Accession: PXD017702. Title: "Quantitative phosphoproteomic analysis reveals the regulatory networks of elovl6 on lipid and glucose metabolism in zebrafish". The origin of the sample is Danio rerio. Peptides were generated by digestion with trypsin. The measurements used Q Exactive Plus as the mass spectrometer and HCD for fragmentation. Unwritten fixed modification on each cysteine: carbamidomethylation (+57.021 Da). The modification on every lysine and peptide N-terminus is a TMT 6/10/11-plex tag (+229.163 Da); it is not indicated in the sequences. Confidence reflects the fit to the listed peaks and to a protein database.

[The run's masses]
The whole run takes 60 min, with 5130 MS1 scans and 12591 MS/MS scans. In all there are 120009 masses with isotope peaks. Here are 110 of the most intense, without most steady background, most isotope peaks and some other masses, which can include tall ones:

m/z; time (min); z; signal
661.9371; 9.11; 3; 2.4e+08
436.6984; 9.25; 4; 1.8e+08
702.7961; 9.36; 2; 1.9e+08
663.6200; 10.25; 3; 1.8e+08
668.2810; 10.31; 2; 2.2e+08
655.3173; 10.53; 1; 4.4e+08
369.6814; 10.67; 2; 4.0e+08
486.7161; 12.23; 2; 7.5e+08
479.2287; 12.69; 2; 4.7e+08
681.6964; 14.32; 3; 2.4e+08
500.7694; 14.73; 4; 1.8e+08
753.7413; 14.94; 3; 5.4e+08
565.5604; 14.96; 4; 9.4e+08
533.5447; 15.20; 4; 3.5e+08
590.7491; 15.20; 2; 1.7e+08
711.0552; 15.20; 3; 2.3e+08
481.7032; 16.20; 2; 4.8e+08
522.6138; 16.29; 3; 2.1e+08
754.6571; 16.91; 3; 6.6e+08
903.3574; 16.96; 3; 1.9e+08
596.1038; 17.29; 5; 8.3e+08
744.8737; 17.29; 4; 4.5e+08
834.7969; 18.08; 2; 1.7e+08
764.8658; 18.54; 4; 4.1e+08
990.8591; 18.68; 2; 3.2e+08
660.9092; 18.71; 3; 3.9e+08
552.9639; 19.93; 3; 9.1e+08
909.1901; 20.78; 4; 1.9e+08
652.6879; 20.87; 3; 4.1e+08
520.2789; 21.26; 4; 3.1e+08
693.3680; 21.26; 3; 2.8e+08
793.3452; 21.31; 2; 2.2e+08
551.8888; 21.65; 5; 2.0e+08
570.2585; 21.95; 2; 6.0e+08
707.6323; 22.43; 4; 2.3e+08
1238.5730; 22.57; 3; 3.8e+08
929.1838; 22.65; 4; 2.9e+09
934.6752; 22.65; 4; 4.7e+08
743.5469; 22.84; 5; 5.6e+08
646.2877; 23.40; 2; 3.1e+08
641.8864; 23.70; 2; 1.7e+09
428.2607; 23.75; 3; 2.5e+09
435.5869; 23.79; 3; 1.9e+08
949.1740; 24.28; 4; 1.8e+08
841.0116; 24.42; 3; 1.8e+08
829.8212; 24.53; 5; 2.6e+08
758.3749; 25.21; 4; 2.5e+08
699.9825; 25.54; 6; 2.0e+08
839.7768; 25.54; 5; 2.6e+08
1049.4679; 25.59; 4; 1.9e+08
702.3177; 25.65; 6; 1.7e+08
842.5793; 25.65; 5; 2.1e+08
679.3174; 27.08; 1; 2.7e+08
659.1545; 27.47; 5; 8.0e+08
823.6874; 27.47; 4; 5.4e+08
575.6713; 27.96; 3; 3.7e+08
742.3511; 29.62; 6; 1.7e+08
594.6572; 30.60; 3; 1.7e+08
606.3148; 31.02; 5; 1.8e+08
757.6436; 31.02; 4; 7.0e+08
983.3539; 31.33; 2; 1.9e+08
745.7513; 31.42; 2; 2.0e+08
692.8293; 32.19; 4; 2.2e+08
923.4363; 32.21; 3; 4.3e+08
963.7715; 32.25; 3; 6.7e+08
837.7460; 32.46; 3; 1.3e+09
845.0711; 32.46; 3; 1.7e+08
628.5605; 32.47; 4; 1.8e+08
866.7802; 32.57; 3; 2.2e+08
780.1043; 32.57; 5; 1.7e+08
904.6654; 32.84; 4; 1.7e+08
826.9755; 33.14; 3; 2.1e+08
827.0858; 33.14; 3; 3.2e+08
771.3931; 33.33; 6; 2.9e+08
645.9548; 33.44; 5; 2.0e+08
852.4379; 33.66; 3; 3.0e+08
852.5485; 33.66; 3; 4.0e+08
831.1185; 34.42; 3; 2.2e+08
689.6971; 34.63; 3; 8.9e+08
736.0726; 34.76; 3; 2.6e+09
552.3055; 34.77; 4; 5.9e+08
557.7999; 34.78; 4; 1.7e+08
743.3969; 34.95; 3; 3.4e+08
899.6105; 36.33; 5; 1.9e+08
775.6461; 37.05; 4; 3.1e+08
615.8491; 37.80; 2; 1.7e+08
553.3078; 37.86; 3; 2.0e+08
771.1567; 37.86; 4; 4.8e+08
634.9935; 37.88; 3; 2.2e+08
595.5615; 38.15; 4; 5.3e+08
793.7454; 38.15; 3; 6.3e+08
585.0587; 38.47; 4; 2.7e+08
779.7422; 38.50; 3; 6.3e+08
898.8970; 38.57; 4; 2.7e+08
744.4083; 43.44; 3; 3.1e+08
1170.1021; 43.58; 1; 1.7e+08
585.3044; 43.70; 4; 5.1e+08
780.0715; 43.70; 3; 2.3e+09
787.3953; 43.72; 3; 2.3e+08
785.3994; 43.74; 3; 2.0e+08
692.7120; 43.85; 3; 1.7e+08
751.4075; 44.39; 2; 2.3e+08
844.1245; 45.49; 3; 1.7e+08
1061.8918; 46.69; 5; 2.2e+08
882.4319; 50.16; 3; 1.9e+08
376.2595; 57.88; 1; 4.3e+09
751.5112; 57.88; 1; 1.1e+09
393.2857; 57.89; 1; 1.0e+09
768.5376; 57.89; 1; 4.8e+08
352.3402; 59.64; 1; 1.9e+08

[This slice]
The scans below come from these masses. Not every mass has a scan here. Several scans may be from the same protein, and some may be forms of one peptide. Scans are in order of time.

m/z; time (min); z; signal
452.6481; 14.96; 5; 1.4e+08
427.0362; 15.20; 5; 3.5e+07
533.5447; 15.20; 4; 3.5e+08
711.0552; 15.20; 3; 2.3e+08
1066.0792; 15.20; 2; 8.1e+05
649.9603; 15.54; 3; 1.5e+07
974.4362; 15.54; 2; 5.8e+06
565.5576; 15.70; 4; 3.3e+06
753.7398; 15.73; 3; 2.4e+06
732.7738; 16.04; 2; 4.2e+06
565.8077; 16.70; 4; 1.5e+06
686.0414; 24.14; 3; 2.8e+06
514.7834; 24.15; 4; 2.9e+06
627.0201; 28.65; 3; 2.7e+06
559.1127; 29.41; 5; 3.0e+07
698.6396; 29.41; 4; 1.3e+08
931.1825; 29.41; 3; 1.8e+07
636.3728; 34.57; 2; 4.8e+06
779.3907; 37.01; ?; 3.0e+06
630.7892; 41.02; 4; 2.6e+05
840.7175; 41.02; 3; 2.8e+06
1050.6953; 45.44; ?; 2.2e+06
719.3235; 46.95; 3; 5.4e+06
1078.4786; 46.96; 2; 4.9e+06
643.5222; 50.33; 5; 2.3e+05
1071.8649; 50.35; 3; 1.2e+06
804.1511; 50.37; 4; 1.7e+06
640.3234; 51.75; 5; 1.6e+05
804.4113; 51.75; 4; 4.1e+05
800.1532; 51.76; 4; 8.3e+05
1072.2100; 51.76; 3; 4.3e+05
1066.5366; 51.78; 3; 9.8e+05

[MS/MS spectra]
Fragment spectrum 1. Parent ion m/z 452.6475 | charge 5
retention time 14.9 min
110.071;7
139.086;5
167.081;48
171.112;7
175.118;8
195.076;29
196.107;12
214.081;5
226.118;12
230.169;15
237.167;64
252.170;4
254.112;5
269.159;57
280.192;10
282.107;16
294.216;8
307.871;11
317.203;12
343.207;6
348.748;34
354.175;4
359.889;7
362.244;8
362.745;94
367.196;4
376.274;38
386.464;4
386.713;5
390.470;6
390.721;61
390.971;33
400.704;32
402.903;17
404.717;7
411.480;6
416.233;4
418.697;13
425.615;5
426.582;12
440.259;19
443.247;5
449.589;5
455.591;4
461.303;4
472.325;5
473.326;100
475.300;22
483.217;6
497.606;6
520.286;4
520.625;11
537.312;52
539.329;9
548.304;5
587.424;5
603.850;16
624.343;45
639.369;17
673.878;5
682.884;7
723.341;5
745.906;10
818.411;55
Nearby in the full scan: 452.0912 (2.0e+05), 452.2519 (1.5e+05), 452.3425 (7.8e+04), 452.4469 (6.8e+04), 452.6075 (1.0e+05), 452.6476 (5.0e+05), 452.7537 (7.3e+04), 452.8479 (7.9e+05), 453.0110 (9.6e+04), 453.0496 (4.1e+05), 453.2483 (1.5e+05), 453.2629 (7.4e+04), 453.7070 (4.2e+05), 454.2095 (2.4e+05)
Fragment matches: {"y1 +K": 376.274, "y2 +P": 473.326, "y2^2+": 237.167, "b1 +K": 587.424, "b1^2+": 294.216, "b2^2+ +H": 362.745, "b4^2+ +PQ": 475.300, "b4^3+": 317.203, "b5^2+ +Q": 539.329, "b5^3+": 359.889, "b6^2+ +E": 603.850, "b6^3+": 402.903, "b7^2+ +A": 639.369, "b7^3+": 426.582, "b8^2+ +S": 682.884, "b8^3+": 455.591, "b8-H2O^2+": 673.878, "b10-H3PO4^2+": 745.906, "int(PQQ)": 354.175, "int(PQQE)": 483.217, "imm(H)": 110.071, "intact tag": 230.169}
First choice: KHPQQEASGS[Phospho]PTPK
Match confidence: 0.60
Other contenders: KHPQQEAS[Phospho]GSPTPK 0.25; KHPQQEASGSPT[Phospho]PK 0.15
Protein: High mobility group protein HMG-I/HMG-Y (hmga1a, Q6NV11)

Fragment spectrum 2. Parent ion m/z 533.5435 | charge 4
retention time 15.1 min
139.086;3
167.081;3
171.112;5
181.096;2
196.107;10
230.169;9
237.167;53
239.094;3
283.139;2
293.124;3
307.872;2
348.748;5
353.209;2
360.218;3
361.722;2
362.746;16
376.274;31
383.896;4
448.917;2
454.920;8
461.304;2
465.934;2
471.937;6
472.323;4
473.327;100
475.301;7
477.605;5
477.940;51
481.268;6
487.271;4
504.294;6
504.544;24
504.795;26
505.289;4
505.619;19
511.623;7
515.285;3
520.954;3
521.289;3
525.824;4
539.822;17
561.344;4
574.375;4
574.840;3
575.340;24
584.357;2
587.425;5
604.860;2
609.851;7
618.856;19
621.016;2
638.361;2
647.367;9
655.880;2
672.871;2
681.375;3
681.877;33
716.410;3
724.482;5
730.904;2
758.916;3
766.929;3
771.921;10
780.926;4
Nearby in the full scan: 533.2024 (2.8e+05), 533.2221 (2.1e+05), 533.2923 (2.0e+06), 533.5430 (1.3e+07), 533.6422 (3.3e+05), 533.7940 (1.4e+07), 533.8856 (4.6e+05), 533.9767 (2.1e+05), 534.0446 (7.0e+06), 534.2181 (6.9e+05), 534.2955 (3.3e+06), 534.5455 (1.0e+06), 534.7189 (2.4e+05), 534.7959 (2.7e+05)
Fragment matches: {"y1 +K": 376.274, "y2 +P": 473.327, "y2^2+": 237.167, "y3 +T": 574.375, "b1 +K": 587.425, "b2 +H": 724.482, "b2^2+": 362.746, "b4^2+ +PQ": 475.301, "b5^2+ +E": 539.822, "b5^3+": 360.218, "b6^2+ +A": 575.340, "b6^3+": 383.896, "b7^2+ +S": 618.856, "b8^2+ +G": 647.367, "b7-H2O^2+": 609.851, "b8-H2O^2+": 638.361, "b9-H3PO4^2+": 681.877, "b11-H3PO4^2+": 780.926, "intact tag": 230.169}
First choice: KHPQEASGS[Phospho]PTPK
Match confidence: 0.90
Other contenders: KHPQEAS[Phospho]GSPTPK 0.05
Protein: a variant or close relative of High mobility group protein HMG-I/HMG-Y (hmga1a, Q6NV11)

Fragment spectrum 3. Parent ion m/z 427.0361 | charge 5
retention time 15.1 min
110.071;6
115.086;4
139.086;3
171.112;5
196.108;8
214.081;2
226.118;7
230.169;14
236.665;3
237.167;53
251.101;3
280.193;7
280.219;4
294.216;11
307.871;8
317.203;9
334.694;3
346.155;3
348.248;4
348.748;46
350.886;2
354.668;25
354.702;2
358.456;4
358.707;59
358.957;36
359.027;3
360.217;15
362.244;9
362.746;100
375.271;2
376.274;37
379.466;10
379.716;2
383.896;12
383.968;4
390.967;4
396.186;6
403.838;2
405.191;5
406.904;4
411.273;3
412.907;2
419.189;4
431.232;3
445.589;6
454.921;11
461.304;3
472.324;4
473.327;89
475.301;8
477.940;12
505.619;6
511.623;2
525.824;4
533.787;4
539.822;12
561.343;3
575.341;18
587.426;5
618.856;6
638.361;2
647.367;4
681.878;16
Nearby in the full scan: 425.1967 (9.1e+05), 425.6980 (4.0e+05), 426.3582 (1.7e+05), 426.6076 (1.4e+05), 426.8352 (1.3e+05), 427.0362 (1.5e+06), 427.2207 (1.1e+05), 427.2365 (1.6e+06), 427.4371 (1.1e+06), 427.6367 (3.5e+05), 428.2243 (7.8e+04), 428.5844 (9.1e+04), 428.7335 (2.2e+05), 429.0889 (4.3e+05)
The same neutral mass as scan 2, at another charge and at about the same time. Recurring here: that scan's b5^3+, b6^2+, b6^3+, b7^2+, b8^2+, y1, y2 and y2^2+.
Fragment matches: {"y1 +K": 376.274, "y2 +P": 473.327, "y2^2+": 237.167, "b1 +K": 587.426, "b1^2+": 294.216, "b2^2+ +H": 362.746, "b3^2+ +P": 411.273, "b4^2+ +Q": 475.301, "b4^3+": 317.203, "b5^2+ +E": 539.822, "b5^3+": 360.217, "b6^2+ +A": 575.341, "b6^3+": 383.896, "b7^2+ +S": 618.856, "b7^3+": 412.907, "b8^2+ +G": 647.367, "b8-H2O^2+": 638.361, "b9-H3PO4^2+": 681.878, "int(PQ)": 226.118, "imm(H)": 110.071, "intact tag": 230.169}
First choice: KHPQEASGS[Phospho]PTPK
Match confidence: 0.90
Other contenders: KHPQEASGSPT[Phospho]PK 0.05
Protein: a variant or close relative of High mobility group protein HMG-I/HMG-Y (hmga1a, Q6NV11)

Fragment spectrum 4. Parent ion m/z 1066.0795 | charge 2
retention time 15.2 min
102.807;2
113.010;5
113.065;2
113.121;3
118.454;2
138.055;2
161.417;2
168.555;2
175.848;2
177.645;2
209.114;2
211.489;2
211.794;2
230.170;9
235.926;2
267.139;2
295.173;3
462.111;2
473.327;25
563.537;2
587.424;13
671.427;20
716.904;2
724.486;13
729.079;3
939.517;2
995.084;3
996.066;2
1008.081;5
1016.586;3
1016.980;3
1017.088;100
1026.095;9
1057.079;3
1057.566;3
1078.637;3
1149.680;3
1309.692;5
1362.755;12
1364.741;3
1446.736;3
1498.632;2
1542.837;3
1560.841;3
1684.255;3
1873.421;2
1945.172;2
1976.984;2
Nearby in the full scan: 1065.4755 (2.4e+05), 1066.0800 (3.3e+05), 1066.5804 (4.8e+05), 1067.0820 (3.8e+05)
Same neutral mass as scan 2, at another charge and at about the same time. The peaks in common include that scan's b1, b2 and y2.
Fragment matches: {"y2 +PK": 473.327, "y4 +PT": 671.427, "b1 +K": 587.424, "b2 +H": 724.486, "b5 +PQE": 1078.637, "b6 +A": 1149.680, "y11-H3PO4": 1309.692, "b9-H3PO4": 1362.755, "b11-H3PO4": 1560.841, "parent-H3PO4^2+": 1017.088, "parent-H2O^2+": 1057.079, "parent-NH3^2+": 1057.566, "intact tag": 230.170}
First choice: KHPQEASGS[Phospho]PTPK
Match confidence: 0.80
Other contenders: KHPQEAS[Phospho]GSPTPK 0.20
Protein: a variant or close relative of High mobility group protein HMG-I/HMG-Y (hmga1a, Q6NV11)

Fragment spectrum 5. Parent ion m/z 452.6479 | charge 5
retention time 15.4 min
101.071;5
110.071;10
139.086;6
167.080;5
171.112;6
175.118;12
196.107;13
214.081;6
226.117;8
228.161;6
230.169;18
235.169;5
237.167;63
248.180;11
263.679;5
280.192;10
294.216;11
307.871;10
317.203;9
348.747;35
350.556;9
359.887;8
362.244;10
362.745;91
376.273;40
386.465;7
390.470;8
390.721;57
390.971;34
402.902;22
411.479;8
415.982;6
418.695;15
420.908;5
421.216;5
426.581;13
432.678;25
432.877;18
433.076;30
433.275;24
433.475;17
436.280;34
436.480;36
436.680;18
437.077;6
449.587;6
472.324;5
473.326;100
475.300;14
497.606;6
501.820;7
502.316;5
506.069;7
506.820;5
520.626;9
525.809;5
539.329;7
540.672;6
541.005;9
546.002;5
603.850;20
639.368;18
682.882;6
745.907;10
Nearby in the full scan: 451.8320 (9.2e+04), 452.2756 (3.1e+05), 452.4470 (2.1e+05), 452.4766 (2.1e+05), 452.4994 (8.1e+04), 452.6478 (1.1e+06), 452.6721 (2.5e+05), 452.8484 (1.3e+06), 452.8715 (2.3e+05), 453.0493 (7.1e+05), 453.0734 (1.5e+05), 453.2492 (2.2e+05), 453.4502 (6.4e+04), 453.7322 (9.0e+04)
Fragment matches: {"y1 +K": 376.273, "y2 +P": 473.326, "y2^2+": 237.167, "b1^2+ +K": 294.216, "b2^2+ +H": 362.745, "b4^2+ +PQ": 475.300, "b4^3+": 317.203, "b5^2+ +Q": 539.329, "b5^3+": 359.887, "b6^2+ +E": 603.850, "b6^3+": 402.902, "b7^2+ +A": 639.368, "b7^3+": 426.581, "b8^2+ +S": 682.882, "b10-H3PO4^2+": 745.907, "int(PQ)": 226.117, "imm(Q)": 101.071, "imm(H)": 110.071, "intact tag": 230.169}
First choice: KHPQQEASGS[Phospho]PTPK
Match confidence: 0.70
Other contenders: KHPQQEASGSPT[Phospho]PK 0.20
Protein: High mobility group protein HMG-I/HMG-Y (hmga1a, Q6NV11)

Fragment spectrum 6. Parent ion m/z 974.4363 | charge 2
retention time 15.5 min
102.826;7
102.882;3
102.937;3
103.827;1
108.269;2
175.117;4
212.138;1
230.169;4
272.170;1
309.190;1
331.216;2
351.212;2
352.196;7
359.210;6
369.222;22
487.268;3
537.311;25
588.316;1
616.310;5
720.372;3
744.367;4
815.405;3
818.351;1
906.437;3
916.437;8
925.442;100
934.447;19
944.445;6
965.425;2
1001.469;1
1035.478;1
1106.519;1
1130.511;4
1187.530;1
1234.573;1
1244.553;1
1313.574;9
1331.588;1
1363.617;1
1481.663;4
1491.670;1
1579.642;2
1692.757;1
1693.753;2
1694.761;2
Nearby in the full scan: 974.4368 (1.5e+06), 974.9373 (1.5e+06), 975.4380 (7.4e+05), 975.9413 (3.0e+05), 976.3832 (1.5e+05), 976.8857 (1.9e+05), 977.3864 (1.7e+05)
Fragment matches: {"y1 +R": 175.117, "y2 +P": 272.170, "y3 +P": 369.222, "y5 +PA": 537.311, "y8 +GGS[Phospho]": 818.351, "b1 +E": 359.210, "b2 +Q": 487.268, "b3 +E": 616.310, "b4 +Q": 744.367, "b5 +A": 815.405, "b6 +E": 944.445, "b7 +G": 1001.469, "b8 +E": 1130.511, "b9 +G": 1187.530, "b10 +G": 1244.553, "b13 +S[Phospho]PA": 1579.642, "y3-H2O": 351.212, "y3-NH3": 352.196, "y8-H3PO4": 720.372, "y10-H3PO4": 906.437, "y11-H3PO4": 1035.478, "y12-H3PO4": 1106.519, "y13-H3PO4": 1234.573, "y14-H3PO4": 1363.617, "y15-H3PO4": 1491.670, "b11-H3PO4": 1313.574, "b13-H3PO4": 1481.663, "a1": 331.216, "a3": 588.316, "parent-H3PO4^2+": 925.442, "parent-H2O^2+": 965.425, "intact tag": 230.169}
First choice: EQEQAEGEGGS[Phospho]PAPPR
Match confidence: 0.99
Protein: DET1- and DDB1-associated protein 1 (dda1, Q7T2A3)

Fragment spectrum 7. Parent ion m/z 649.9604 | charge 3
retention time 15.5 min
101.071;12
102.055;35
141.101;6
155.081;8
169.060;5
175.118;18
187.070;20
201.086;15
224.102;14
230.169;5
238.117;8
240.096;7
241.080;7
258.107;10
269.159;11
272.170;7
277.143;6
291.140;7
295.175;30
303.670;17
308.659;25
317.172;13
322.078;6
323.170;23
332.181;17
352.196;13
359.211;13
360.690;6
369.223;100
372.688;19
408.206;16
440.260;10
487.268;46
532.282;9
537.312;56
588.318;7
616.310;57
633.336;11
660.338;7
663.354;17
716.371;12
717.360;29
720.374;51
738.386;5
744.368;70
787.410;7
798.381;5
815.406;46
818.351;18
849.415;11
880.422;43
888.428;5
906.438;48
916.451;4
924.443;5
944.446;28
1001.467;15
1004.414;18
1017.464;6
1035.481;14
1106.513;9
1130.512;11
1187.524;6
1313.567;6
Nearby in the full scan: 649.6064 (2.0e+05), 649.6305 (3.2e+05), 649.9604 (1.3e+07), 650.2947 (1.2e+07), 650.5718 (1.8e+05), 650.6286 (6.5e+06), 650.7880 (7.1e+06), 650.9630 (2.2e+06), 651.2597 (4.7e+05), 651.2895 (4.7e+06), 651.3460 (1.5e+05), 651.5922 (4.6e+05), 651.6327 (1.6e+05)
Same neutral mass as scan 6, in a different charge state and at about the same time. Recurring here: that scan's b7, b8, b9, y1, y2, y3, y5 and y8.
Fragment matches: {"y1 +R": 175.118, "y2 +P": 272.170, "y3 +P": 369.223, "y4 +A": 440.260, "y5 +P": 537.312, "y5^2+": 269.159, "y8 +GGS[Phospho]": 818.351, "y10 +GE": 1004.414, "b1 +E": 359.211, "b2 +Q": 487.268, "b3 +E": 616.310, "b4 +Q": 744.368, "b5 +A": 815.406, "b6 +E": 944.446, "b7 +G": 1001.467, "b8 +E": 1130.512, "b9 +G": 1187.524, "y3-NH3": 352.196, "y6-H3PO4^2+": 303.670, "y7-H3PO4": 663.354, "y7-H3PO4^2+": 332.181, "y8-H3PO4": 720.374, "y8-H3PO4^2+": 360.690, "y9-H3PO4": 849.415, "y10-H3PO4": 906.438, "y11-H3PO4": 1035.481, "y12-H3PO4": 1106.513, "b5-NH3": 798.381, "b11-H3PO4": 1313.567, "a3": 588.318, "a4": 716.371, "a5": 787.410, "a6": 916.451, "int(EG-H2O)": 169.060, "int(EG)": 187.070, "int(AE)": 201.086, "int(QE-H2O)": 240.096, "int(QE)": 258.107, "int(GS[Phospho]P)": 322.078, "imm(Q)": 101.071, "imm(E)": 102.055, "intact tag": 230.169}
First choice: EQEQAEGEGGS[Phospho]PAPPR
Match confidence: 0.99
Protein: DET1- and DDB1-associated protein 1 (dda1, Q7T2A3)

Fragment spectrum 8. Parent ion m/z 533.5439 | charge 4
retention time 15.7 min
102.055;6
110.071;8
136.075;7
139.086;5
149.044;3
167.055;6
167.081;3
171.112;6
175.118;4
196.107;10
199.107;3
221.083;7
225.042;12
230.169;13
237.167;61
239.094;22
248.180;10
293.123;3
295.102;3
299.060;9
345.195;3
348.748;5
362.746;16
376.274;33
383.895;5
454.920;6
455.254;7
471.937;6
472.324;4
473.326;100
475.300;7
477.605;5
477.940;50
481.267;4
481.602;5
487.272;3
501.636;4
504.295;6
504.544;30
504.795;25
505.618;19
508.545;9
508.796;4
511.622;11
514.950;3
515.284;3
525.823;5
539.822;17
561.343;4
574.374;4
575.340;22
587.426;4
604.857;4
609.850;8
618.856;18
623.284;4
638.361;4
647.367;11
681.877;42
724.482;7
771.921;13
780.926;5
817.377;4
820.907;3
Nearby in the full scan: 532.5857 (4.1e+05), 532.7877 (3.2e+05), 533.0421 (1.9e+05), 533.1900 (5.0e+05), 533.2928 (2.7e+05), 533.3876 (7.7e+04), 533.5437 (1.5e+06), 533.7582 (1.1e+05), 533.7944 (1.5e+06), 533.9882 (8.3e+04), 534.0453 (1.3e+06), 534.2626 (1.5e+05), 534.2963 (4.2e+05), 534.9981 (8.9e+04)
The same precursor as scan 2. Recurring here: that scan's b6^2+, b6^3+, b7^2+, b8^2+, y1, y2, y2^2+ and y3.
Fragment matches: {"y1 +K": 376.274, "y2 +P": 473.326, "y2^2+": 237.167, "y3 +T": 574.374, "b1 +K": 587.426, "b2 +H": 724.482, "b2^2+": 362.746, "b4^2+ +PQ": 475.300, "b5^2+ +E": 539.822, "b6^2+ +A": 575.340, "b6^3+": 383.895, "b7^2+ +S": 618.856, "b8^2+ +G": 647.367, "b7-H2O^2+": 609.850, "b8-H2O^2+": 638.361, "b9-H3PO4^2+": 681.877, "b11-H3PO4^2+": 780.926, "b11-H2O^2+": 820.907, "int(PT-CO)": 171.112, "int(PT)": 199.107, "imm(E)": 102.055, "imm(H)": 110.071, "intact tag": 230.169}
First choice: KHPQEASGS[Phospho]PTPK
Match confidence: 0.90
Other contenders: KHPQEAS[Phospho]GSPTPK 0.05
Protein: a variant or close relative of High mobility group protein HMG-I/HMG-Y (hmga1a, Q6NV11)

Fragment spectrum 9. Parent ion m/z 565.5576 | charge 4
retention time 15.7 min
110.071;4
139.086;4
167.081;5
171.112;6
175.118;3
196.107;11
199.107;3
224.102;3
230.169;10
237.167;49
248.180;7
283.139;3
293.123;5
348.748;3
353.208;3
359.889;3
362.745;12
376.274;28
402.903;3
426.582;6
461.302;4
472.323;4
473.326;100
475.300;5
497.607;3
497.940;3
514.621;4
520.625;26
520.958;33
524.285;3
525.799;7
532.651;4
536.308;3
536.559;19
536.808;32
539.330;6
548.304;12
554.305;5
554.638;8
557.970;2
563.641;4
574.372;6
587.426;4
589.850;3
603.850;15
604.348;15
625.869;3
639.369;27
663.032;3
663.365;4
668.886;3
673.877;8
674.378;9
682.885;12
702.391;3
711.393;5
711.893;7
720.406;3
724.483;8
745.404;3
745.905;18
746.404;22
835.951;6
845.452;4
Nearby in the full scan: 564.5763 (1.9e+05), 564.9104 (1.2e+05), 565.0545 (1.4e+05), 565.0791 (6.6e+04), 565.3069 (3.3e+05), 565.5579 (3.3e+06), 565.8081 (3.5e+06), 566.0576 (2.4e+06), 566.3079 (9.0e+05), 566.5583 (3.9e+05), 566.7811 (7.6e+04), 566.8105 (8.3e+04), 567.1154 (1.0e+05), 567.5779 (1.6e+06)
Fragment matches: {"y1 +K": 376.274, "y2 +P": 473.326, "y2^2+": 237.167, "y3 +T": 574.372, "b1 +K": 587.426, "b2 +H": 724.483, "b2^2+": 362.745, "b4^2+ +PQ": 475.300, "b5^2+ +Q": 539.330, "b5^3+": 359.889, "b6^2+ +E": 603.850, "b6^3+": 402.903, "b7^2+ +A": 639.369, "b7^3+": 426.582, "b8^2+ +S": 682.885, "b9^2+ +G": 711.393, "b8-H2O^2+": 673.877, "b8-NH3^2+": 674.378, "b9-H2O^2+": 702.391, "b10-H3PO4^2+": 745.905, "int(PT-CO)": 171.112, "int(PT)": 199.107, "imm(H)": 110.071, "intact tag": 230.169, "b6^2+ M+1": 604.348, "b9^2+ M+1": 711.893, "b10-H3PO4^2+ M+1": 746.404}
First choice: KHPQQEASGS[Phospho]PTPK
Match confidence: 0.90
Other contenders: KHPQQEAS[Phospho]GSPTPK 0.10
Protein: High mobility group protein HMG-I/HMG-Y (hmga1a, Q6NV11)

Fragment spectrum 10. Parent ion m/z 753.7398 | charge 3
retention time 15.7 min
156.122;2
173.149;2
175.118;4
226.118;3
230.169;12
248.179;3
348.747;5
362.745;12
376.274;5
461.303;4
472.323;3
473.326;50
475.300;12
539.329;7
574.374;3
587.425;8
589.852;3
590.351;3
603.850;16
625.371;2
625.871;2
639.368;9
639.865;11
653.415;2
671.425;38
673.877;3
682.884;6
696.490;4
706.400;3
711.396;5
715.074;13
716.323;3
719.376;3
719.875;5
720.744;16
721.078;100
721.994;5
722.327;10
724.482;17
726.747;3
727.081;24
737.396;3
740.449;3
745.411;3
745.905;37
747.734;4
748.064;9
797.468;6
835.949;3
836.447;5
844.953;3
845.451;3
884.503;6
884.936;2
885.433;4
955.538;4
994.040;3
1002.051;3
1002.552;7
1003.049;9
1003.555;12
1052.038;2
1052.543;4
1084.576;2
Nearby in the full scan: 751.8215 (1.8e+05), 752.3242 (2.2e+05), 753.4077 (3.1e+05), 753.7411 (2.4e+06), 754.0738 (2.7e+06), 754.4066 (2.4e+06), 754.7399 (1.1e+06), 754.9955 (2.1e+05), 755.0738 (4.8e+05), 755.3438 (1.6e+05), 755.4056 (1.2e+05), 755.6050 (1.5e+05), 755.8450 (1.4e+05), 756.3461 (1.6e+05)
Same neutral mass as scan 9, at another charge and at about the same time. Shared peaks include scan 9's b5^2+, b6^2+, b7^2+, b8^2+, b9^2+, y1, y2 and y3.
Fragment matches: {"y1 +K": 376.274, "y2 +P": 473.326, "y3 +T": 574.374, "y4 +P": 671.425, "b1 +K": 587.425, "b2 +H": 724.482, "b2^2+": 362.745, "b4^2+ +PQ": 475.300, "b5^2+ +Q": 539.329, "b6^2+ +E": 603.850, "b7^2+ +A": 639.368, "b8^2+ +S": 682.884, "b9^2+ +G": 711.396, "y4-H2O": 653.415, "y5-H3PO4": 740.449, "y6-H3PO4": 797.468, "y7-H3PO4": 884.503, "y8-H3PO4": 955.538, "y9-H3PO4": 1084.576, "y12-H3PO4^2+": 719.376, "b8-H2O^2+": 673.877, "b10-H3PO4^2+": 745.905, "b12-H3PO4^2+": 844.953, "b12-H2O^2+": 884.936, "b12-NH3^2+": 885.433, "a2": 696.490, "parent-H3PO4^3+": 721.078, "parent-H2O^3+": 747.734, "parent-NH3^3+": 748.064, "int(PQ)": 226.118, "intact tag": 230.169, "b7^2+ M+1": 639.865, "b12-H3PO4^2+ M+1": 845.451}
First choice: KHPQQEASGS[Phospho]PTPK
Match confidence: 0.99
Protein: High mobility group protein HMG-I/HMG-Y (hmga1a, Q6NV11)

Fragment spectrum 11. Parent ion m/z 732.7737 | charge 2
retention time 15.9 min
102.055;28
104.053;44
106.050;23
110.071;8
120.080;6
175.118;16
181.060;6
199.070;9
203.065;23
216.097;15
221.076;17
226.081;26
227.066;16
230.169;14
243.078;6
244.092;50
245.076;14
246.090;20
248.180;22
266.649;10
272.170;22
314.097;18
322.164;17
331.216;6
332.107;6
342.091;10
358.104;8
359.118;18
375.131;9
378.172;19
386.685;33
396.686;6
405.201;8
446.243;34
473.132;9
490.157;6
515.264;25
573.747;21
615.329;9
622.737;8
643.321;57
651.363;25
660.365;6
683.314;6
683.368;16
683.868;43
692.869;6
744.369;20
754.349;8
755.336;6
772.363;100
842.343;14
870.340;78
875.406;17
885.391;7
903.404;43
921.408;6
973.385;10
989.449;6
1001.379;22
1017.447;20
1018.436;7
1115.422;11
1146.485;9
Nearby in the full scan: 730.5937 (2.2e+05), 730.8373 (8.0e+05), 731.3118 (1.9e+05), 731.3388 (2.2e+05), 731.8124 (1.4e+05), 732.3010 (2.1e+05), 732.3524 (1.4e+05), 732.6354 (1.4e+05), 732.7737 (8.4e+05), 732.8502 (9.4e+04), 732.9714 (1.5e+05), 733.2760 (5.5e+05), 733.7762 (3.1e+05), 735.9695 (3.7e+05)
Fragment matches: {"y1 +S": 106.050, "y2 +D": 221.076, "b1 +T": 331.216, "b2 +D": 446.243, "b5 +S[Phospho]QE": 870.340, "b6 +M": 1001.379, "b7 +N": 1115.422, "y2-H2O": 203.065, "y3-H2O": 332.107, "b3-H3PO4": 515.264, "b4-H3PO4": 643.321, "b5-H3PO4": 772.363, "b6-H3PO4": 903.404, "b7-H3PO4": 1017.447, "b8-H3PO4": 1146.485, "a5": 842.343, "a6": 973.385, "int(NE-CO)": 216.097, "int(NE-H2O)": 226.081, "int(ED-H2O)": 227.066, "int(NE)": 244.092, "int(ED)": 245.076, "int(MN)": 246.090, "int(NED)": 359.118, "int(EMN)": 375.131, "int(MNED)": 490.157, "imm(E)": 102.055, "imm(M)": 104.053, "intact tag": 230.169}
First choice: TDS[Phospho]QEMNEDS
Match confidence: 0.99
Protein: DET1- and DDB1-associated protein 1 (dda1, Q7T2A3)

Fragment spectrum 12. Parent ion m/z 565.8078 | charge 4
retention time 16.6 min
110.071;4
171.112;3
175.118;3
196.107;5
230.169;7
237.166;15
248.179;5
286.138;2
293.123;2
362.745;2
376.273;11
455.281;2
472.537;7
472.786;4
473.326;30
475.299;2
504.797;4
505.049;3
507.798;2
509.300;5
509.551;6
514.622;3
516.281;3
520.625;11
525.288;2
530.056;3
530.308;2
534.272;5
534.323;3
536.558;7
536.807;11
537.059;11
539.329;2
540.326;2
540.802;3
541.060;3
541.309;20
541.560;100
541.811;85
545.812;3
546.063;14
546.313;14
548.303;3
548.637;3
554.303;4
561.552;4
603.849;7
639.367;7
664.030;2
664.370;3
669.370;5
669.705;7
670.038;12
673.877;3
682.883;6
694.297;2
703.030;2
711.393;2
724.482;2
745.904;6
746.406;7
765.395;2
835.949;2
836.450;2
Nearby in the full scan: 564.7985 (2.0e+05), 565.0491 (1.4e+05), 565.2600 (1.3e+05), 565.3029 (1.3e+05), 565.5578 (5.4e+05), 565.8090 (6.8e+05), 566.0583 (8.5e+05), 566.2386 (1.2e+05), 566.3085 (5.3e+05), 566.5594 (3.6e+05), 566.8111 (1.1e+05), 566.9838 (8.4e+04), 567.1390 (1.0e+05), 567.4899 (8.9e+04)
Fragment matches: {"y1 +K": 376.273, "y2 +P": 473.326, "y2^2+": 237.166, "b2 +KH": 724.482, "b2^2+": 362.745, "b4^2+ +PQ": 475.299, "b5^2+ +Q": 539.329, "b6^2+ +E": 603.849, "b7^2+ +A": 639.367, "b8^2+ +S": 682.883, "b9^2+ +G": 711.393, "b8-H2O^2+": 673.877, "b10-H3PO4^2+": 745.904, "parent-H3PO4^4+": 541.060, "imm(H)": 110.071, "intact tag": 230.169, "parent-H3PO4^4+ M+1": 541.309, "b10-H3PO4^2+ M+1": 746.406}
First choice: KHPQQEASGS[Phospho]PTPK picked at isotope +1
Match confidence: 0.85
Other contenders: KHPQQEASGSPT[Phospho]PK picked at isotope +1 0.05
Protein: High mobility group protein HMG-I/HMG-Y (hmga1a, Q6NV11)

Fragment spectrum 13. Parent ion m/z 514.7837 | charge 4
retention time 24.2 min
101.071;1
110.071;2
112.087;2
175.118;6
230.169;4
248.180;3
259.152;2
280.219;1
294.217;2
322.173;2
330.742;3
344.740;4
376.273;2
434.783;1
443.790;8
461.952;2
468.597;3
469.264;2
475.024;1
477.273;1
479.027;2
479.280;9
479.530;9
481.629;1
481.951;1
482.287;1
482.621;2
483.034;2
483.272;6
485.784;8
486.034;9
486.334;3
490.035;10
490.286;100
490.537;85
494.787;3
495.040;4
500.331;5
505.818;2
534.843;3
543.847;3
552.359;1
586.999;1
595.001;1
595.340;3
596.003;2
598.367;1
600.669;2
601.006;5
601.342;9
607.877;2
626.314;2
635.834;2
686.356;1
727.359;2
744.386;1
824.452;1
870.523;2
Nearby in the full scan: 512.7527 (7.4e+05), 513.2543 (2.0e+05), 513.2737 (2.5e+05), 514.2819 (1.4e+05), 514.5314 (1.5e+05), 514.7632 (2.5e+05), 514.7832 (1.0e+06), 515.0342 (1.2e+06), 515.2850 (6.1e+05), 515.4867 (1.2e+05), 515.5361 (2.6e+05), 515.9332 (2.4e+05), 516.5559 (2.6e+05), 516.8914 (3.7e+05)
Fragment matches: {"y1 +R": 175.118, "y3^2+ +WR": 259.152, "b1^2+ +K": 294.217, "b2^2+ +T": 344.740, "b4^2+ +PT": 443.790, "b5^2+ +I": 500.331, "b6^2+ +S": 543.847, "b7^2+ +Q": 607.877, "y5-H3PO4^2+": 322.173, "y6-H3PO4": 744.386, "y11-H3PO4^2+": 635.834, "y12-H3PO4^2+": 686.356, "b4-H2O^2+": 434.783, "b6-H2O^2+": 534.843, "parent-H3PO4^4+": 490.286, "imm(Q)": 101.071, "imm(R-NH3)": 112.087, "intact tag": 230.169, "parent-H3PO4^4+ M+1": 490.537}
First choice: KTPTISQTGS[Phospho]WRR
Match confidence: 0.95
Protein: Neuron navigator 2 isoform X1 (nav2b, A0A8M9P6R4)

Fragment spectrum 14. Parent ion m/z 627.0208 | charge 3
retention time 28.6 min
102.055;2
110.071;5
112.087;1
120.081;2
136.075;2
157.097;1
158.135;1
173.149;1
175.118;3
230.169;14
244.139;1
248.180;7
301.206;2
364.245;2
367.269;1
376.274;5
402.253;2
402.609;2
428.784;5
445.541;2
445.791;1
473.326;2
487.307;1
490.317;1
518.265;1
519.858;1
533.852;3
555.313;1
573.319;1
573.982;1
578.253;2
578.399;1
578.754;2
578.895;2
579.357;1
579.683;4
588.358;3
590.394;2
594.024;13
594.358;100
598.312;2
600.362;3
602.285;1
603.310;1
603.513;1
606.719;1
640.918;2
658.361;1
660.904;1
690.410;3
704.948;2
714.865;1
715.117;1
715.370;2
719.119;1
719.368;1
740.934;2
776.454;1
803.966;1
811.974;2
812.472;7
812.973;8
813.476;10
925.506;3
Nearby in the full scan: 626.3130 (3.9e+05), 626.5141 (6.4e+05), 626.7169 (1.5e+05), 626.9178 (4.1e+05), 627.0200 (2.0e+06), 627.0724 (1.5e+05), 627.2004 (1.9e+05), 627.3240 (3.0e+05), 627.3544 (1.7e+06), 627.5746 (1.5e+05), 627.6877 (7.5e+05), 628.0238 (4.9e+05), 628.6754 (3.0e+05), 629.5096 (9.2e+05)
Fragment matches: {"y1 +R": 175.118, "b1 +A": 301.206, "b2 +T": 402.253, "b4^2+ +PK": 428.784, "b6^2+ +PI": 533.852, "b7^2+ +L": 590.394, "b8^2+ +T": 640.918, "b9^2+ +Q": 704.948, "y2-H3PO4": 244.139, "y5-H3PO4": 602.285, "y6-H3PO4": 715.370, "y8-H3PO4": 925.506, "y10-H3PO4^2+": 690.410, "y11-H3PO4^2+": 740.934, "parent-H3PO4^3+": 594.358, "imm(E)": 102.055, "imm(R-NH3)": 112.087, "intact tag": 230.169}
First choice: ATPKPILTQES[Phospho]R
Match confidence: 0.99
Protein: SH2B adapter protein 1 isoform X2 (sh2b1, A0AC58ITS2)

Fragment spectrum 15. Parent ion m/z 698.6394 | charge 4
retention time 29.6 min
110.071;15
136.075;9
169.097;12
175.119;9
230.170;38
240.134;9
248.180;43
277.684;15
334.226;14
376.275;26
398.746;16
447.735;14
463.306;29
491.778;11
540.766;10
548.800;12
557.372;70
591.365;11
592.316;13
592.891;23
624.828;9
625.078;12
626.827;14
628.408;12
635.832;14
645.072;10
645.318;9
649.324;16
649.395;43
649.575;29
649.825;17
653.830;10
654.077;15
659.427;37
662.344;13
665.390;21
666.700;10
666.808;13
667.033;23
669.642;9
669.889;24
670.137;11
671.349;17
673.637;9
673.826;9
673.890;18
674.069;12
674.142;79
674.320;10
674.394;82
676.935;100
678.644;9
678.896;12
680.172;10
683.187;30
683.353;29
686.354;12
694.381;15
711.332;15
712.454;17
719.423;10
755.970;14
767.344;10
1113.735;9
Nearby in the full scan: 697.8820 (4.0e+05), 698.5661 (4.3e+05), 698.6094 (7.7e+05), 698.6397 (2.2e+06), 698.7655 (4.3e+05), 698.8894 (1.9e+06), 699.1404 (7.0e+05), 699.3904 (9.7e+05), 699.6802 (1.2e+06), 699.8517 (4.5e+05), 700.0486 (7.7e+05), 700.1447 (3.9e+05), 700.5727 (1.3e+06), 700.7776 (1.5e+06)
Fragment matches: {"y1 +K": 376.275, "y2 +S": 463.306, "y4 +PV": 659.427, "y6 +PK": 1113.735, "y6^2+": 557.372, "y7^2+ +A": 592.891, "y8^2+ +A": 628.408, "y9^2+ +P": 676.935, "y10^2+ +A": 712.454, "y11^2+ +S": 755.970, "b5^2+": 447.735, "b7^2+ +GE": 540.766, "b3-H3PO4^2+": 277.684, "b4-H3PO4^2+": 334.226, "b5-H3PO4^2+": 398.746, "b7-H3PO4^2+": 491.778, "b8-H3PO4^2+": 548.800, "b9-H3PO4^2+": 592.316, "b10-H3PO4^2+": 635.832, "b11-H3PO4^2+": 671.349, "b11-H2O^2+": 711.332, "parent-H3PO4^4+": 674.142, "parent-NH3^4+": 694.381, "int(AP)": 169.097, "int(APA)": 240.134, "intact tag": 230.170, "parent-H3PO4^4+ M+1": 674.394}
First choice: RVS[Phospho]LEGENSSAPAAPKPVSK
Match confidence: 0.99
Protein: Consortin (cnsta, E7FE62)

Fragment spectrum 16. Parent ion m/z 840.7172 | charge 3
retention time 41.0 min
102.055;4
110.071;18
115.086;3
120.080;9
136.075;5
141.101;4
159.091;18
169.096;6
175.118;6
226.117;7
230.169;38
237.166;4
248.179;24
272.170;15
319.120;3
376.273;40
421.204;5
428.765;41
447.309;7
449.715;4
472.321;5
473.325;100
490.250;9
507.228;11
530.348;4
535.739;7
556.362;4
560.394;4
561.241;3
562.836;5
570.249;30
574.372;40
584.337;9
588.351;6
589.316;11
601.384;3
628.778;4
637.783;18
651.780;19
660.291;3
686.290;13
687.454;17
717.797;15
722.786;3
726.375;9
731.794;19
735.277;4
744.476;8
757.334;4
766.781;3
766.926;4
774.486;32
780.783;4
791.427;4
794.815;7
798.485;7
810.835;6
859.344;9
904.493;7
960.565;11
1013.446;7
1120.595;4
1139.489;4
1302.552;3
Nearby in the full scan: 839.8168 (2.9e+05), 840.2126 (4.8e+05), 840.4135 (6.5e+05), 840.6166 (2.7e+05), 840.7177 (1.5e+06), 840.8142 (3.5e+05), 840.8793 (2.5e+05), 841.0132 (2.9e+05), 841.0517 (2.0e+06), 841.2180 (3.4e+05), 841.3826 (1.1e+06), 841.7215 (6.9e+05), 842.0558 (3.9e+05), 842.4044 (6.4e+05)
Fragment matches: {"y1 +K": 376.273, "y2 +P": 473.325, "y2^2+": 237.166, "y3 +T": 574.372, "y4 +I": 687.454, "y5 +S": 774.486, "y6 +W": 960.565, "y7 +C": 1120.595, "b2 +ME": 490.250, "b3 +V": 589.316, "b4 +H": 726.375, "b5^2+ +D": 421.204, "b6^2+ +G": 449.715, "b7 +D": 1013.446, "b7^2+": 507.228, "b8^2+ +G": 535.739, "b11^2+ +S[Phospho]YC": 780.783, "y3-H2O": 556.362, "b9-H3PO4": 1139.489, "b9-H3PO4^2+": 570.249, "b10-H3PO4": 1302.552, "b10-H3PO4^2+": 651.780, "b11-H3PO4^2+": 731.794, "imm(E)": 102.055, "imm(H)": 110.071, "imm(Y)": 136.075, "imm(W)": 159.091, "intact tag": 230.169}
First choice: MEVHDGDGS[Phospho]YCWSITPK
Match confidence: 0.99
Protein: Pleckstrin homology-like domain-containing protein (si:ch73-111k22.3, A0AB13A8I9)

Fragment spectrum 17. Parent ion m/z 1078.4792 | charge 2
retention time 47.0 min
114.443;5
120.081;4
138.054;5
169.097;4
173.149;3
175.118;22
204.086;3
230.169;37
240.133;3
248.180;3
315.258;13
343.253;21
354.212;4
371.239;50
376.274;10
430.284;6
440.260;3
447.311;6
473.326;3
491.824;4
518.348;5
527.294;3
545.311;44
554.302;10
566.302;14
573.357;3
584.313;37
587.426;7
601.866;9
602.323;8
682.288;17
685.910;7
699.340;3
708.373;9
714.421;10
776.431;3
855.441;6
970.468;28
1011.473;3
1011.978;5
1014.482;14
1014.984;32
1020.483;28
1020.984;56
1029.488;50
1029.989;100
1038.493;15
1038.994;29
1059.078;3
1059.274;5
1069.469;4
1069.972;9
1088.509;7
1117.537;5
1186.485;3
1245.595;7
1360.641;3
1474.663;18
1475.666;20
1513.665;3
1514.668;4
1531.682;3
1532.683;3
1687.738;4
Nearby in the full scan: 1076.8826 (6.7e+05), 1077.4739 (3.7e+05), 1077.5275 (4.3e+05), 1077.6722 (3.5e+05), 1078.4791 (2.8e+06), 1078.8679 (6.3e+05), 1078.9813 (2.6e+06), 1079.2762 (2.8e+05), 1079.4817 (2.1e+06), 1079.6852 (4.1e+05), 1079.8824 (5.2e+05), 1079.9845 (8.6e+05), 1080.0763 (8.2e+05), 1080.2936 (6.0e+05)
Fragment matches: {"y1 +R": 175.118, "y3 +PV": 371.239, "y6 +GS[Phospho]S": 682.288, "y11": 1186.485, "b1 +I": 343.253, "b2 +S": 430.284, "b3 +D": 545.311, "b4 +Y": 708.373, "b5 +F": 855.441, "b6 +D": 970.468, "b7 +F": 1117.537, "b8 +Q": 1245.595, "b11 +GGN[Deamidated]": 1474.663, "b12 +G": 1531.682, "y3-NH3": 354.212, "y4-H2O": 440.260, "y6-H3PO4": 584.313, "y7-H3PO4": 699.340, "y11-H3PO4": 1088.509, "b12-H2O": 1513.665, "b12-NH3": 1514.668, "b14-H3PO4": 1687.738, "a1": 315.258, "parent-H3PO4^2+": 1029.488, "parent-H2O^2+": 1069.469, "parent-NH3^2+": 1069.972, "imm(F)": 120.081, "intact tag": 230.169, "parent-H3PO4^2+ M+1": 1029.989, "b11 M+1": 1475.666, "b12 M+1": 1532.683}
First choice: ISDYFDFQGGN[Deamidated]GS[Phospho]SPVR
Match confidence: 0.90
Protein: Serine/threonine-protein kinase tousled-like 1-B (tlk1b, Q90ZY6)

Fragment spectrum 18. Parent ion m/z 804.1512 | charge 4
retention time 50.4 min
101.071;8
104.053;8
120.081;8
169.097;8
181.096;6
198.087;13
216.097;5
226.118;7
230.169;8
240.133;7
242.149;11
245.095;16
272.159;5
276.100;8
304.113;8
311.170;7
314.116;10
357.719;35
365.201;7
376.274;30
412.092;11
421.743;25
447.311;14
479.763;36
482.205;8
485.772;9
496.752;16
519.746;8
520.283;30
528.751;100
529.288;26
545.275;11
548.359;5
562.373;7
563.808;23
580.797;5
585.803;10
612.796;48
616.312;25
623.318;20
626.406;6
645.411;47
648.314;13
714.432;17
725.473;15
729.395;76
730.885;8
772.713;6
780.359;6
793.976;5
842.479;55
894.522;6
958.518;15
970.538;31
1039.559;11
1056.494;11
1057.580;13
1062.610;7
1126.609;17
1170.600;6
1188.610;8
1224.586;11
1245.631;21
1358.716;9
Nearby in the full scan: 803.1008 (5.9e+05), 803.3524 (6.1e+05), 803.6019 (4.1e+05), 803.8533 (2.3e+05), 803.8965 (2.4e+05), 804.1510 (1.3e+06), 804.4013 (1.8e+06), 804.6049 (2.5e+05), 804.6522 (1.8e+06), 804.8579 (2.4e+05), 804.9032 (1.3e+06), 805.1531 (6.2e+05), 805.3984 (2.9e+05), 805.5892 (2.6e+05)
Fragment matches: {"y1 +K": 376.274, "y2 +A": 447.311, "y3 +T": 548.359, "y4 +P": 645.411, "y7 +PM[Oxidation]S[Phospho]": 1056.494, "y7^2+": 528.751, "y9 +PA": 1224.586, "y9^2+": 612.796, "y10^2+ +A": 648.314, "b3 +EAD": 545.275, "b4 +A": 616.312, "b5 +L": 729.395, "b6 +L": 842.479, "b7 +Q": 970.538, "b9 +SM": 1188.610, "b10 +G": 1245.631, "b11 +I": 1358.716, "y5-H3PO4": 714.432, "y5-H3PO4^2+": 357.719, "y7-H3PO4": 958.518, "y7-H3PO4^2+": 479.763, "y7-CH4SO^2+": 496.752, "y7-H2O^2+": 519.746, "y9-H3PO4": 1126.609, "y9-H3PO4^2+": 563.808, "y9-CH4SO^2+": 580.797, "b8-H2O": 1039.559, "b9-H2O": 1170.600, "int(AP)": 169.097, "int(QS-H2O)": 198.087, "int(QS)": 216.097, "int(AAP)": 240.133, "int(LQ)": 242.149, "int(PM[Oxidation])": 245.095, "int(GIT)": 272.159, "int(SMG)": 276.100, "int(TSD)": 304.113, "int(AAPA)": 311.170, "int(PM[Oxidation]S[Phospho])": 412.092, "imm(Q)": 101.071, "imm(M)": 104.053, "intact tag": 230.169}
First choice: EADALLQSMGITSDVSAAPAPM[Oxidation]S[Phospho]PTAK
Match confidence: 0.99
Protein: Dynein, cytoplasmic 1, intermediate chain 2a (dync1i2a, E7F6H7)

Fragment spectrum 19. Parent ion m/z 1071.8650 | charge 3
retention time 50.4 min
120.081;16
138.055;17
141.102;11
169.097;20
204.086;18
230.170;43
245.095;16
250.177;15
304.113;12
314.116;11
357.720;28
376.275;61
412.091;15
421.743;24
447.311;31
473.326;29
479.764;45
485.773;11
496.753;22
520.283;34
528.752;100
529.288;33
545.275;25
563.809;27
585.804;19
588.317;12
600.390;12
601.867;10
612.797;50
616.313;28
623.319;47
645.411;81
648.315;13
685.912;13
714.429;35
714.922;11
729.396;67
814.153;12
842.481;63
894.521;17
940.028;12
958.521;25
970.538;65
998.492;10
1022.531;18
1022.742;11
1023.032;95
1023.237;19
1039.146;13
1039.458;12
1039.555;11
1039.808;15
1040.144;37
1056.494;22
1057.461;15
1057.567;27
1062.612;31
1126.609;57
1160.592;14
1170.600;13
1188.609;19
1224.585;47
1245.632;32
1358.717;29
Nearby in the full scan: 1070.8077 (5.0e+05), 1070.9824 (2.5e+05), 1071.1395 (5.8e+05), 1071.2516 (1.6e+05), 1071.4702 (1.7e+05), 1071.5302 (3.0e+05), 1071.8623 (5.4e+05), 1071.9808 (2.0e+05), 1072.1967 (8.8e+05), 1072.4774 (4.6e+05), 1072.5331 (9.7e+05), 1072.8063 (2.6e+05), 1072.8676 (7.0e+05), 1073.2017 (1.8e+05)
The same neutral mass as scan 18, in a different charge state and at about the same time. The peaks in common include scan 18's y1, y2, y4, y7, y7^2+, y9, y9^2+ and y10^2+.
Fragment matches: {"y1 +K": 376.275, "y2 +A": 447.311, "y4 +PT": 645.411, "y7 +PM[Oxidation]S[Phospho]": 1056.494, "y7^2+": 528.752, "y9 +PA": 1224.585, "y9^2+": 612.797, "y10^2+ +A": 648.315, "b3 +EAD": 545.275, "b4 +A": 616.313, "b5 +L": 729.396, "b6 +L": 842.481, "b7 +Q": 970.538, "b8 +S": 1057.567, "b9 +M": 1188.609, "b10 +G": 1245.632, "b11 +I": 1358.717, "y5-H3PO4": 714.429, "y5-H3PO4^2+": 357.720, "y7-H3PO4": 958.521, "y7-H3PO4^2+": 479.764, "y7-CH4SO^2+": 496.753, "y9-H3PO4": 1126.609, "y9-CH4SO": 1160.592, "y9-H3PO4^2+": 563.809, "b8-H2O": 1039.555, "b9-H2O": 1170.600, "a4": 588.317, "int(AP-CO)": 141.102, "int(AP)": 169.097, "int(PM[Oxidation])": 245.095, "int(TSD)": 304.113, "int(PM[Oxidation]S[Phospho])": 412.091, "intact tag": 230.170}
First choice: EADALLQSMGITSDVSAAPAPM[Oxidation]S[Phospho]PTAK
Match confidence: 0.99
Protein: Dynein, cytoplasmic 1, intermediate chain 2a (dync1i2a, E7F6H7)

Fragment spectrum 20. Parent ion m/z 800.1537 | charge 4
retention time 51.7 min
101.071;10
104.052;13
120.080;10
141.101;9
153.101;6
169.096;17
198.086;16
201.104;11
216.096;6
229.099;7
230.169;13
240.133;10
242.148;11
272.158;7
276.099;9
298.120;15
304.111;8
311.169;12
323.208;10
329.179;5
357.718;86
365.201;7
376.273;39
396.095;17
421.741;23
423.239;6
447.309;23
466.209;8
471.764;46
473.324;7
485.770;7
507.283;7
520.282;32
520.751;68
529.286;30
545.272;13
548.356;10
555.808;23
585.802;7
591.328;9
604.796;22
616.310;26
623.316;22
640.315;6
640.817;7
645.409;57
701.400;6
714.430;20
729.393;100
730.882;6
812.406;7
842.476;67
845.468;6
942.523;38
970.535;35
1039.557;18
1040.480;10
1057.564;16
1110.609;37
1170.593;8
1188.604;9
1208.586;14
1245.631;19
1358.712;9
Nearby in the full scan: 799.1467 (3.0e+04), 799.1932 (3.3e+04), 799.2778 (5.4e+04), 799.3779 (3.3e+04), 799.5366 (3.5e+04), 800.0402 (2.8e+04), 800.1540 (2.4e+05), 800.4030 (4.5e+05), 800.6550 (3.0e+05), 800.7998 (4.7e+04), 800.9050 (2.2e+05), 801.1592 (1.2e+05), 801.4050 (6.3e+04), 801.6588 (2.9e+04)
Compared with scan 19, the neutral mass is about 15.99 Da lighter. The peaks in common include that scan's b7, b8, b9, b10, b11, y1, y2 and y4. Shifted by that mass, divided by the ion's charge: that scan's y7^2+ to 520.751, y9 to 1208.586, y9^2+ to 604.796, y10^2+ to 640.315.
Fragment matches: {"y1 +K": 376.273, "y2 +A": 447.309, "y3 +T": 548.356, "y4 +P": 645.409, "y4^2+": 323.208, "y5 +S[Phospho]": 812.406, "y7^2+ +PM": 520.751, "y9 +PA": 1208.586, "y9^2+": 604.796, "y10^2+ +A": 640.315, "b3 +EAD": 545.272, "b4 +A": 616.310, "b5 +L": 729.393, "b6 +L": 842.476, "b7 +Q": 970.535, "b8 +S": 1057.564, "b9 +M": 1188.604, "b10 +G": 1245.631, "b11 +I": 1358.712, "y5-H3PO4": 714.430, "y5-H3PO4^2+": 357.718, "y6-H3PO4": 845.468, "y6-H3PO4^2+": 423.239, "y7-H3PO4": 942.523, "y7-H3PO4^2+": 471.764, "y8-H3PO4^2+": 507.283, "y9-H3PO4": 1110.609, "y9-H3PO4^2+": 555.808, "y10-H3PO4^2+": 591.328, "b8-H2O": 1039.557, "b9-H2O": 1170.593, "a5": 701.400, "int(AP-CO)": 141.101, "int(AP)": 169.096, "int(QS-H2O)": 198.086, "int(PM-CO)": 201.104, "int(QS)": 216.096, "int(PM)": 229.099, "int(AAP)": 240.133, "int(LQ)": 242.148, "int(GIT)": 272.158, "int(SMG)": 276.099, "int(TSD)": 304.111, "int(AAPA)": 311.169, "int(LQS)": 329.179, "int(PMS[Phospho])": 396.095, "imm(Q)": 101.071, "imm(M)": 104.052, "intact tag": 230.169, "y10^2+ M+1": 640.817}
First choice: EADALLQSMGITSDVSAAPAPMS[Phospho]PTAK
Match confidence: 0.99
Protein: Dynein, cytoplasmic 1, intermediate chain 2a (dync1i2a, E7F6H7)

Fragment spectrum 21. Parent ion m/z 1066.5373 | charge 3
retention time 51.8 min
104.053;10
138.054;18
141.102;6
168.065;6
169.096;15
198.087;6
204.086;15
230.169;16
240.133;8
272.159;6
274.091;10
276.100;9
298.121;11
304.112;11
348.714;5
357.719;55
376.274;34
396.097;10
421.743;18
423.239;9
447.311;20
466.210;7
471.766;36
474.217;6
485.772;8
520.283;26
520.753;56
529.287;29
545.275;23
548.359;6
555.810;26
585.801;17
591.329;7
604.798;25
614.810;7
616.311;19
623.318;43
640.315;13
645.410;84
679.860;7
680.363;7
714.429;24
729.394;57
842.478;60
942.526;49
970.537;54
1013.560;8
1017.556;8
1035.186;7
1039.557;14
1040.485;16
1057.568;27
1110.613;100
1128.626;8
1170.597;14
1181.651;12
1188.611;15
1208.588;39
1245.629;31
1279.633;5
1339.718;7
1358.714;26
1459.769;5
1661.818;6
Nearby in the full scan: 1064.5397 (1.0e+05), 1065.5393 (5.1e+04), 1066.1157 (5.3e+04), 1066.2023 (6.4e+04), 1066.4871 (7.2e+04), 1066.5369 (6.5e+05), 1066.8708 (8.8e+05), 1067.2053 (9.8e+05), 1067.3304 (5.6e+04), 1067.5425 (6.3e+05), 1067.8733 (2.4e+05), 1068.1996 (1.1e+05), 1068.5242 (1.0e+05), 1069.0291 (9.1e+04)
Same neutral mass as scan 20, in a different charge state and at about the same time. The peaks in common include that scan's y1, y2, y3, y4, y7^2+, y9, y9^2+ and y10^2+.
Fragment matches: {"y1 +K": 376.274, "y2 +A": 447.311, "y3 +T": 548.359, "y4 +P": 645.410, "y7^2+ +PMS[Phospho]": 520.753, "y9 +PA": 1208.588, "y9^2+": 604.798, "y10 +A": 1279.633, "y10^2+": 640.315, "b3 +EAD": 545.275, "b4 +A": 616.311, "b5 +L": 729.394, "b6 +L": 842.478, "b7 +Q": 970.537, "b8 +S": 1057.568, "b9 +M": 1188.611, "b10 +G": 1245.629, "b11 +I": 1358.714, "b12 +T": 1459.769, "b14 +SD": 1661.818, "y5-H3PO4": 714.429, "y5-H3PO4^2+": 357.719, "y6-H3PO4^2+": 423.239, "y7-H3PO4": 942.526, "y7-H3PO4^2+": 471.766, "y8-H3PO4": 1013.560, "y9-H3PO4": 1110.613, "y9-H3PO4^2+": 555.810, "y10-H3PO4": 1181.651, "y10-H3PO4^2+": 591.329, "y12-H3PO4": 1339.718, "b8-H2O": 1039.557, "b9-H2O": 1170.597, "int(AP-CO)": 141.102, "int(AP)": 169.096, "int(AAP)": 240.133, "int(GIT)": 272.159, "int(SMG)": 276.100, "int(TSD)": 304.112, "int(PMS[Phospho])": 396.097, "imm(M)": 104.053, "intact tag": 230.169}
First choice: EADALLQSMGITSDVSAAPAPMS[Phospho]PTAK
Match confidence: 0.99
Protein: Dynein, cytoplasmic 1, intermediate chain 2a (dync1i2a, E7F6H7)

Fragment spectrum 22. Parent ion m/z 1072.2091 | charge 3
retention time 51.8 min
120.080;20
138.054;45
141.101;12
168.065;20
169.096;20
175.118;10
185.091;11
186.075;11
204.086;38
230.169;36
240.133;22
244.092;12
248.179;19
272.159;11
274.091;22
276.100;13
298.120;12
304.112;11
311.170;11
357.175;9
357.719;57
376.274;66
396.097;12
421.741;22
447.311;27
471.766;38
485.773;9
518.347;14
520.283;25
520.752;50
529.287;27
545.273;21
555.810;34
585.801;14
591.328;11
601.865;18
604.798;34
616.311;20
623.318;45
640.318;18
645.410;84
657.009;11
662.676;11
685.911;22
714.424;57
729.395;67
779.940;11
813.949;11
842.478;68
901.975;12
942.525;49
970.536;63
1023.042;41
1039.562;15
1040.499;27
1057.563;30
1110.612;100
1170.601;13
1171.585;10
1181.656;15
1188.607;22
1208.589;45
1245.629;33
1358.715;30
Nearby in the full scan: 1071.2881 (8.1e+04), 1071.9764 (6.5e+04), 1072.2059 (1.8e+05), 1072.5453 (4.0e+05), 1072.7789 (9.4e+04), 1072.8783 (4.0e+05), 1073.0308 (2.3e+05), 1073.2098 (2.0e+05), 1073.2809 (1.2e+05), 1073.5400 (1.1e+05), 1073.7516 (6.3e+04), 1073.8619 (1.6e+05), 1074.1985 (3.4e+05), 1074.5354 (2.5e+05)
Fragment matches: {"y1 +K": 376.274, "y2 +A": 447.311, "y4 +PT": 645.410, "y7 +PMS[Phospho]": 1040.499, "y7^2+": 520.752, "y9 +PA": 1208.589, "y9^2+": 604.798, "y10^2+ +A": 640.318, "b3 +EAD": 545.273, "b4 +A": 616.311, "b5 +L": 729.395, "b6 +L": 842.478, "b7 +Q": 970.536, "b8 +S": 1057.563, "y5-H3PO4": 714.424, "y5-H3PO4^2+": 357.719, "y7-H3PO4": 942.525, "y7-H3PO4^2+": 471.766, "y9-H3PO4": 1110.612, "y9-H3PO4^2+": 555.810, "y10-H3PO4": 1181.656, "y10-H3PO4^2+": 591.328, "b8-H2O": 1039.562, "int(AP-CO)": 141.101, "int(AP)": 169.096, "int(AAP)": 240.133, "int(GIT)": 272.159, "int(TSD)": 304.112, "int(AAPA)": 311.170, "int(PMS[Phospho])": 396.097, "intact tag": 230.169}
First choice: EADALLQSM[Oxidation]GITSDVSAAPAPMS[Phospho]PTAK picked at isotope +1
Match confidence: 0.99
Protein: Dynein, cytoplasmic 1, intermediate chain 2a (dync1i2a, E7F6H7)

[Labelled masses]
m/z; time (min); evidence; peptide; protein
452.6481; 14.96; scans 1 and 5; KHPQQEASGS[Phospho]PTPK (site uncertain); hmga1a
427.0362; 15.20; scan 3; KHPQEASGS[Phospho]PTPK (site uncertain); a variant or close relative of hmga1a
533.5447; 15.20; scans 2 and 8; KHPQEASGS[Phospho]PTPK (site uncertain); a variant or close relative of hmga1a
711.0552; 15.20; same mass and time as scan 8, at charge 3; KHPQEASGS[Phospho]PTPK (site uncertain); a variant or close relative of hmga1a
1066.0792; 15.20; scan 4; KHPQEASGS[Phospho]PTPK (site uncertain); a variant or close relative of hmga1a
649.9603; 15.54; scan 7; EQEQAEGEGGS[Phospho]PAPPR; dda1
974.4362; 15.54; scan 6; EQEQAEGEGGS[Phospho]PAPPR; dda1
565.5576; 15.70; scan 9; KHPQQEASGS[Phospho]PTPK (site uncertain); hmga1a
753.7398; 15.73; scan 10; KHPQQEASGS[Phospho]PTPK; hmga1a
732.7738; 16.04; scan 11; TDS[Phospho]QEMNEDS; dda1
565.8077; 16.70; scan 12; KHPQQEASGS[Phospho]PTPK picked at isotope +1 (site uncertain); hmga1a
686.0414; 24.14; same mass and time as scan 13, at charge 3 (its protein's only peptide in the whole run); KTPTISQTGS[Phospho]WRR; nav2b (rests on one peptide)
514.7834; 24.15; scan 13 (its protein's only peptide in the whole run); KTPTISQTGS[Phospho]WRR; nav2b (rests on one peptide)
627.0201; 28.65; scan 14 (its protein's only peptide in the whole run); ATPKPILTQES[Phospho]R; sh2b1 (rests on one peptide)
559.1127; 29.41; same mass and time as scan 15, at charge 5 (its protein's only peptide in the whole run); RVS[Phospho]LEGENSSAPAAPKPVSK; cnsta (rests on one peptide)
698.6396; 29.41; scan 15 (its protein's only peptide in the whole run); RVS[Phospho]LEGENSSAPAAPKPVSK; cnsta (rests on one peptide)
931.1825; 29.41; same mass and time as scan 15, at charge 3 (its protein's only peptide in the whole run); RVS[Phospho]LEGENSSAPAAPKPVSK; cnsta (rests on one peptide)
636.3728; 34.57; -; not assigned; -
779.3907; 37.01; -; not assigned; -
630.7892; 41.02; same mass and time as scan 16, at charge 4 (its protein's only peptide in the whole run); MEVHDGDGS[Phospho]YCWSITPK; si:ch73-111k22.3 (rests on one peptide)
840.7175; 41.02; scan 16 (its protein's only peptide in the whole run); MEVHDGDGS[Phospho]YCWSITPK; si:ch73-111k22.3 (rests on one peptide)
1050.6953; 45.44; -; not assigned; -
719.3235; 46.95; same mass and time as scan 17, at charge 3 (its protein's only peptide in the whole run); ISDYFDFQGGN[Deamidated]GS[Phospho]SPVR; tlk1b (rests on one peptide)
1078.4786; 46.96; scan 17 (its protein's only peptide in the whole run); ISDYFDFQGGN[Deamidated]GS[Phospho]SPVR; tlk1b (rests on one peptide)
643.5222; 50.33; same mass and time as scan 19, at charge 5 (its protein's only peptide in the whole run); EADALLQSMGITSDVSAAPAPM[Oxidation]S[Phospho]PTAK; dync1i2a (rests on one peptide)
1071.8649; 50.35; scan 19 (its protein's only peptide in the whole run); EADALLQSMGITSDVSAAPAPM[Oxidation]S[Phospho]PTAK; dync1i2a (rests on one peptide)
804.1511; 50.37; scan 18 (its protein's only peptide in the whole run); EADALLQSMGITSDVSAAPAPM[Oxidation]S[Phospho]PTAK; dync1i2a (rests on one peptide)
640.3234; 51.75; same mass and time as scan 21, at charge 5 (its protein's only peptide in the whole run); EADALLQSMGITSDVSAAPAPMS[Phospho]PTAK; dync1i2a (rests on one peptide)
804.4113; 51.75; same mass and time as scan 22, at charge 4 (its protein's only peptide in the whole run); EADALLQSM[Oxidation]GITSDVSAAPAPMS[Phospho]PTAK picked at isotope +1; dync1i2a (rests on one peptide)
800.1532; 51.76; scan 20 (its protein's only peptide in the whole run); EADALLQSMGITSDVSAAPAPMS[Phospho]PTAK; dync1i2a (rests on one peptide)
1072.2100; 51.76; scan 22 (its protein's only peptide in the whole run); EADALLQSM[Oxidation]GITSDVSAAPAPMS[Phospho]PTAK picked at isotope +1; dync1i2a (rests on one peptide)
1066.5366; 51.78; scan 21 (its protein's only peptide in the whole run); EADALLQSMGITSDVSAAPAPMS[Phospho]PTAK; dync1i2a (rests on one peptide)

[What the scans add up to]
- Scans 1, 2, 3, 4, 5, 8, 9, 10 and 12: 2 peptides of High mobility group protein HMG-I/HMG-Y (hmga1a, Q6NV11) or of its close relatives.
- Scans 6, 7 and 11: 2 peptides of DET1- and DDB1-associated protein 1 (dda1, Q7T2A3). These scans cover residues 75-90 and 95-104 of its 104 residues.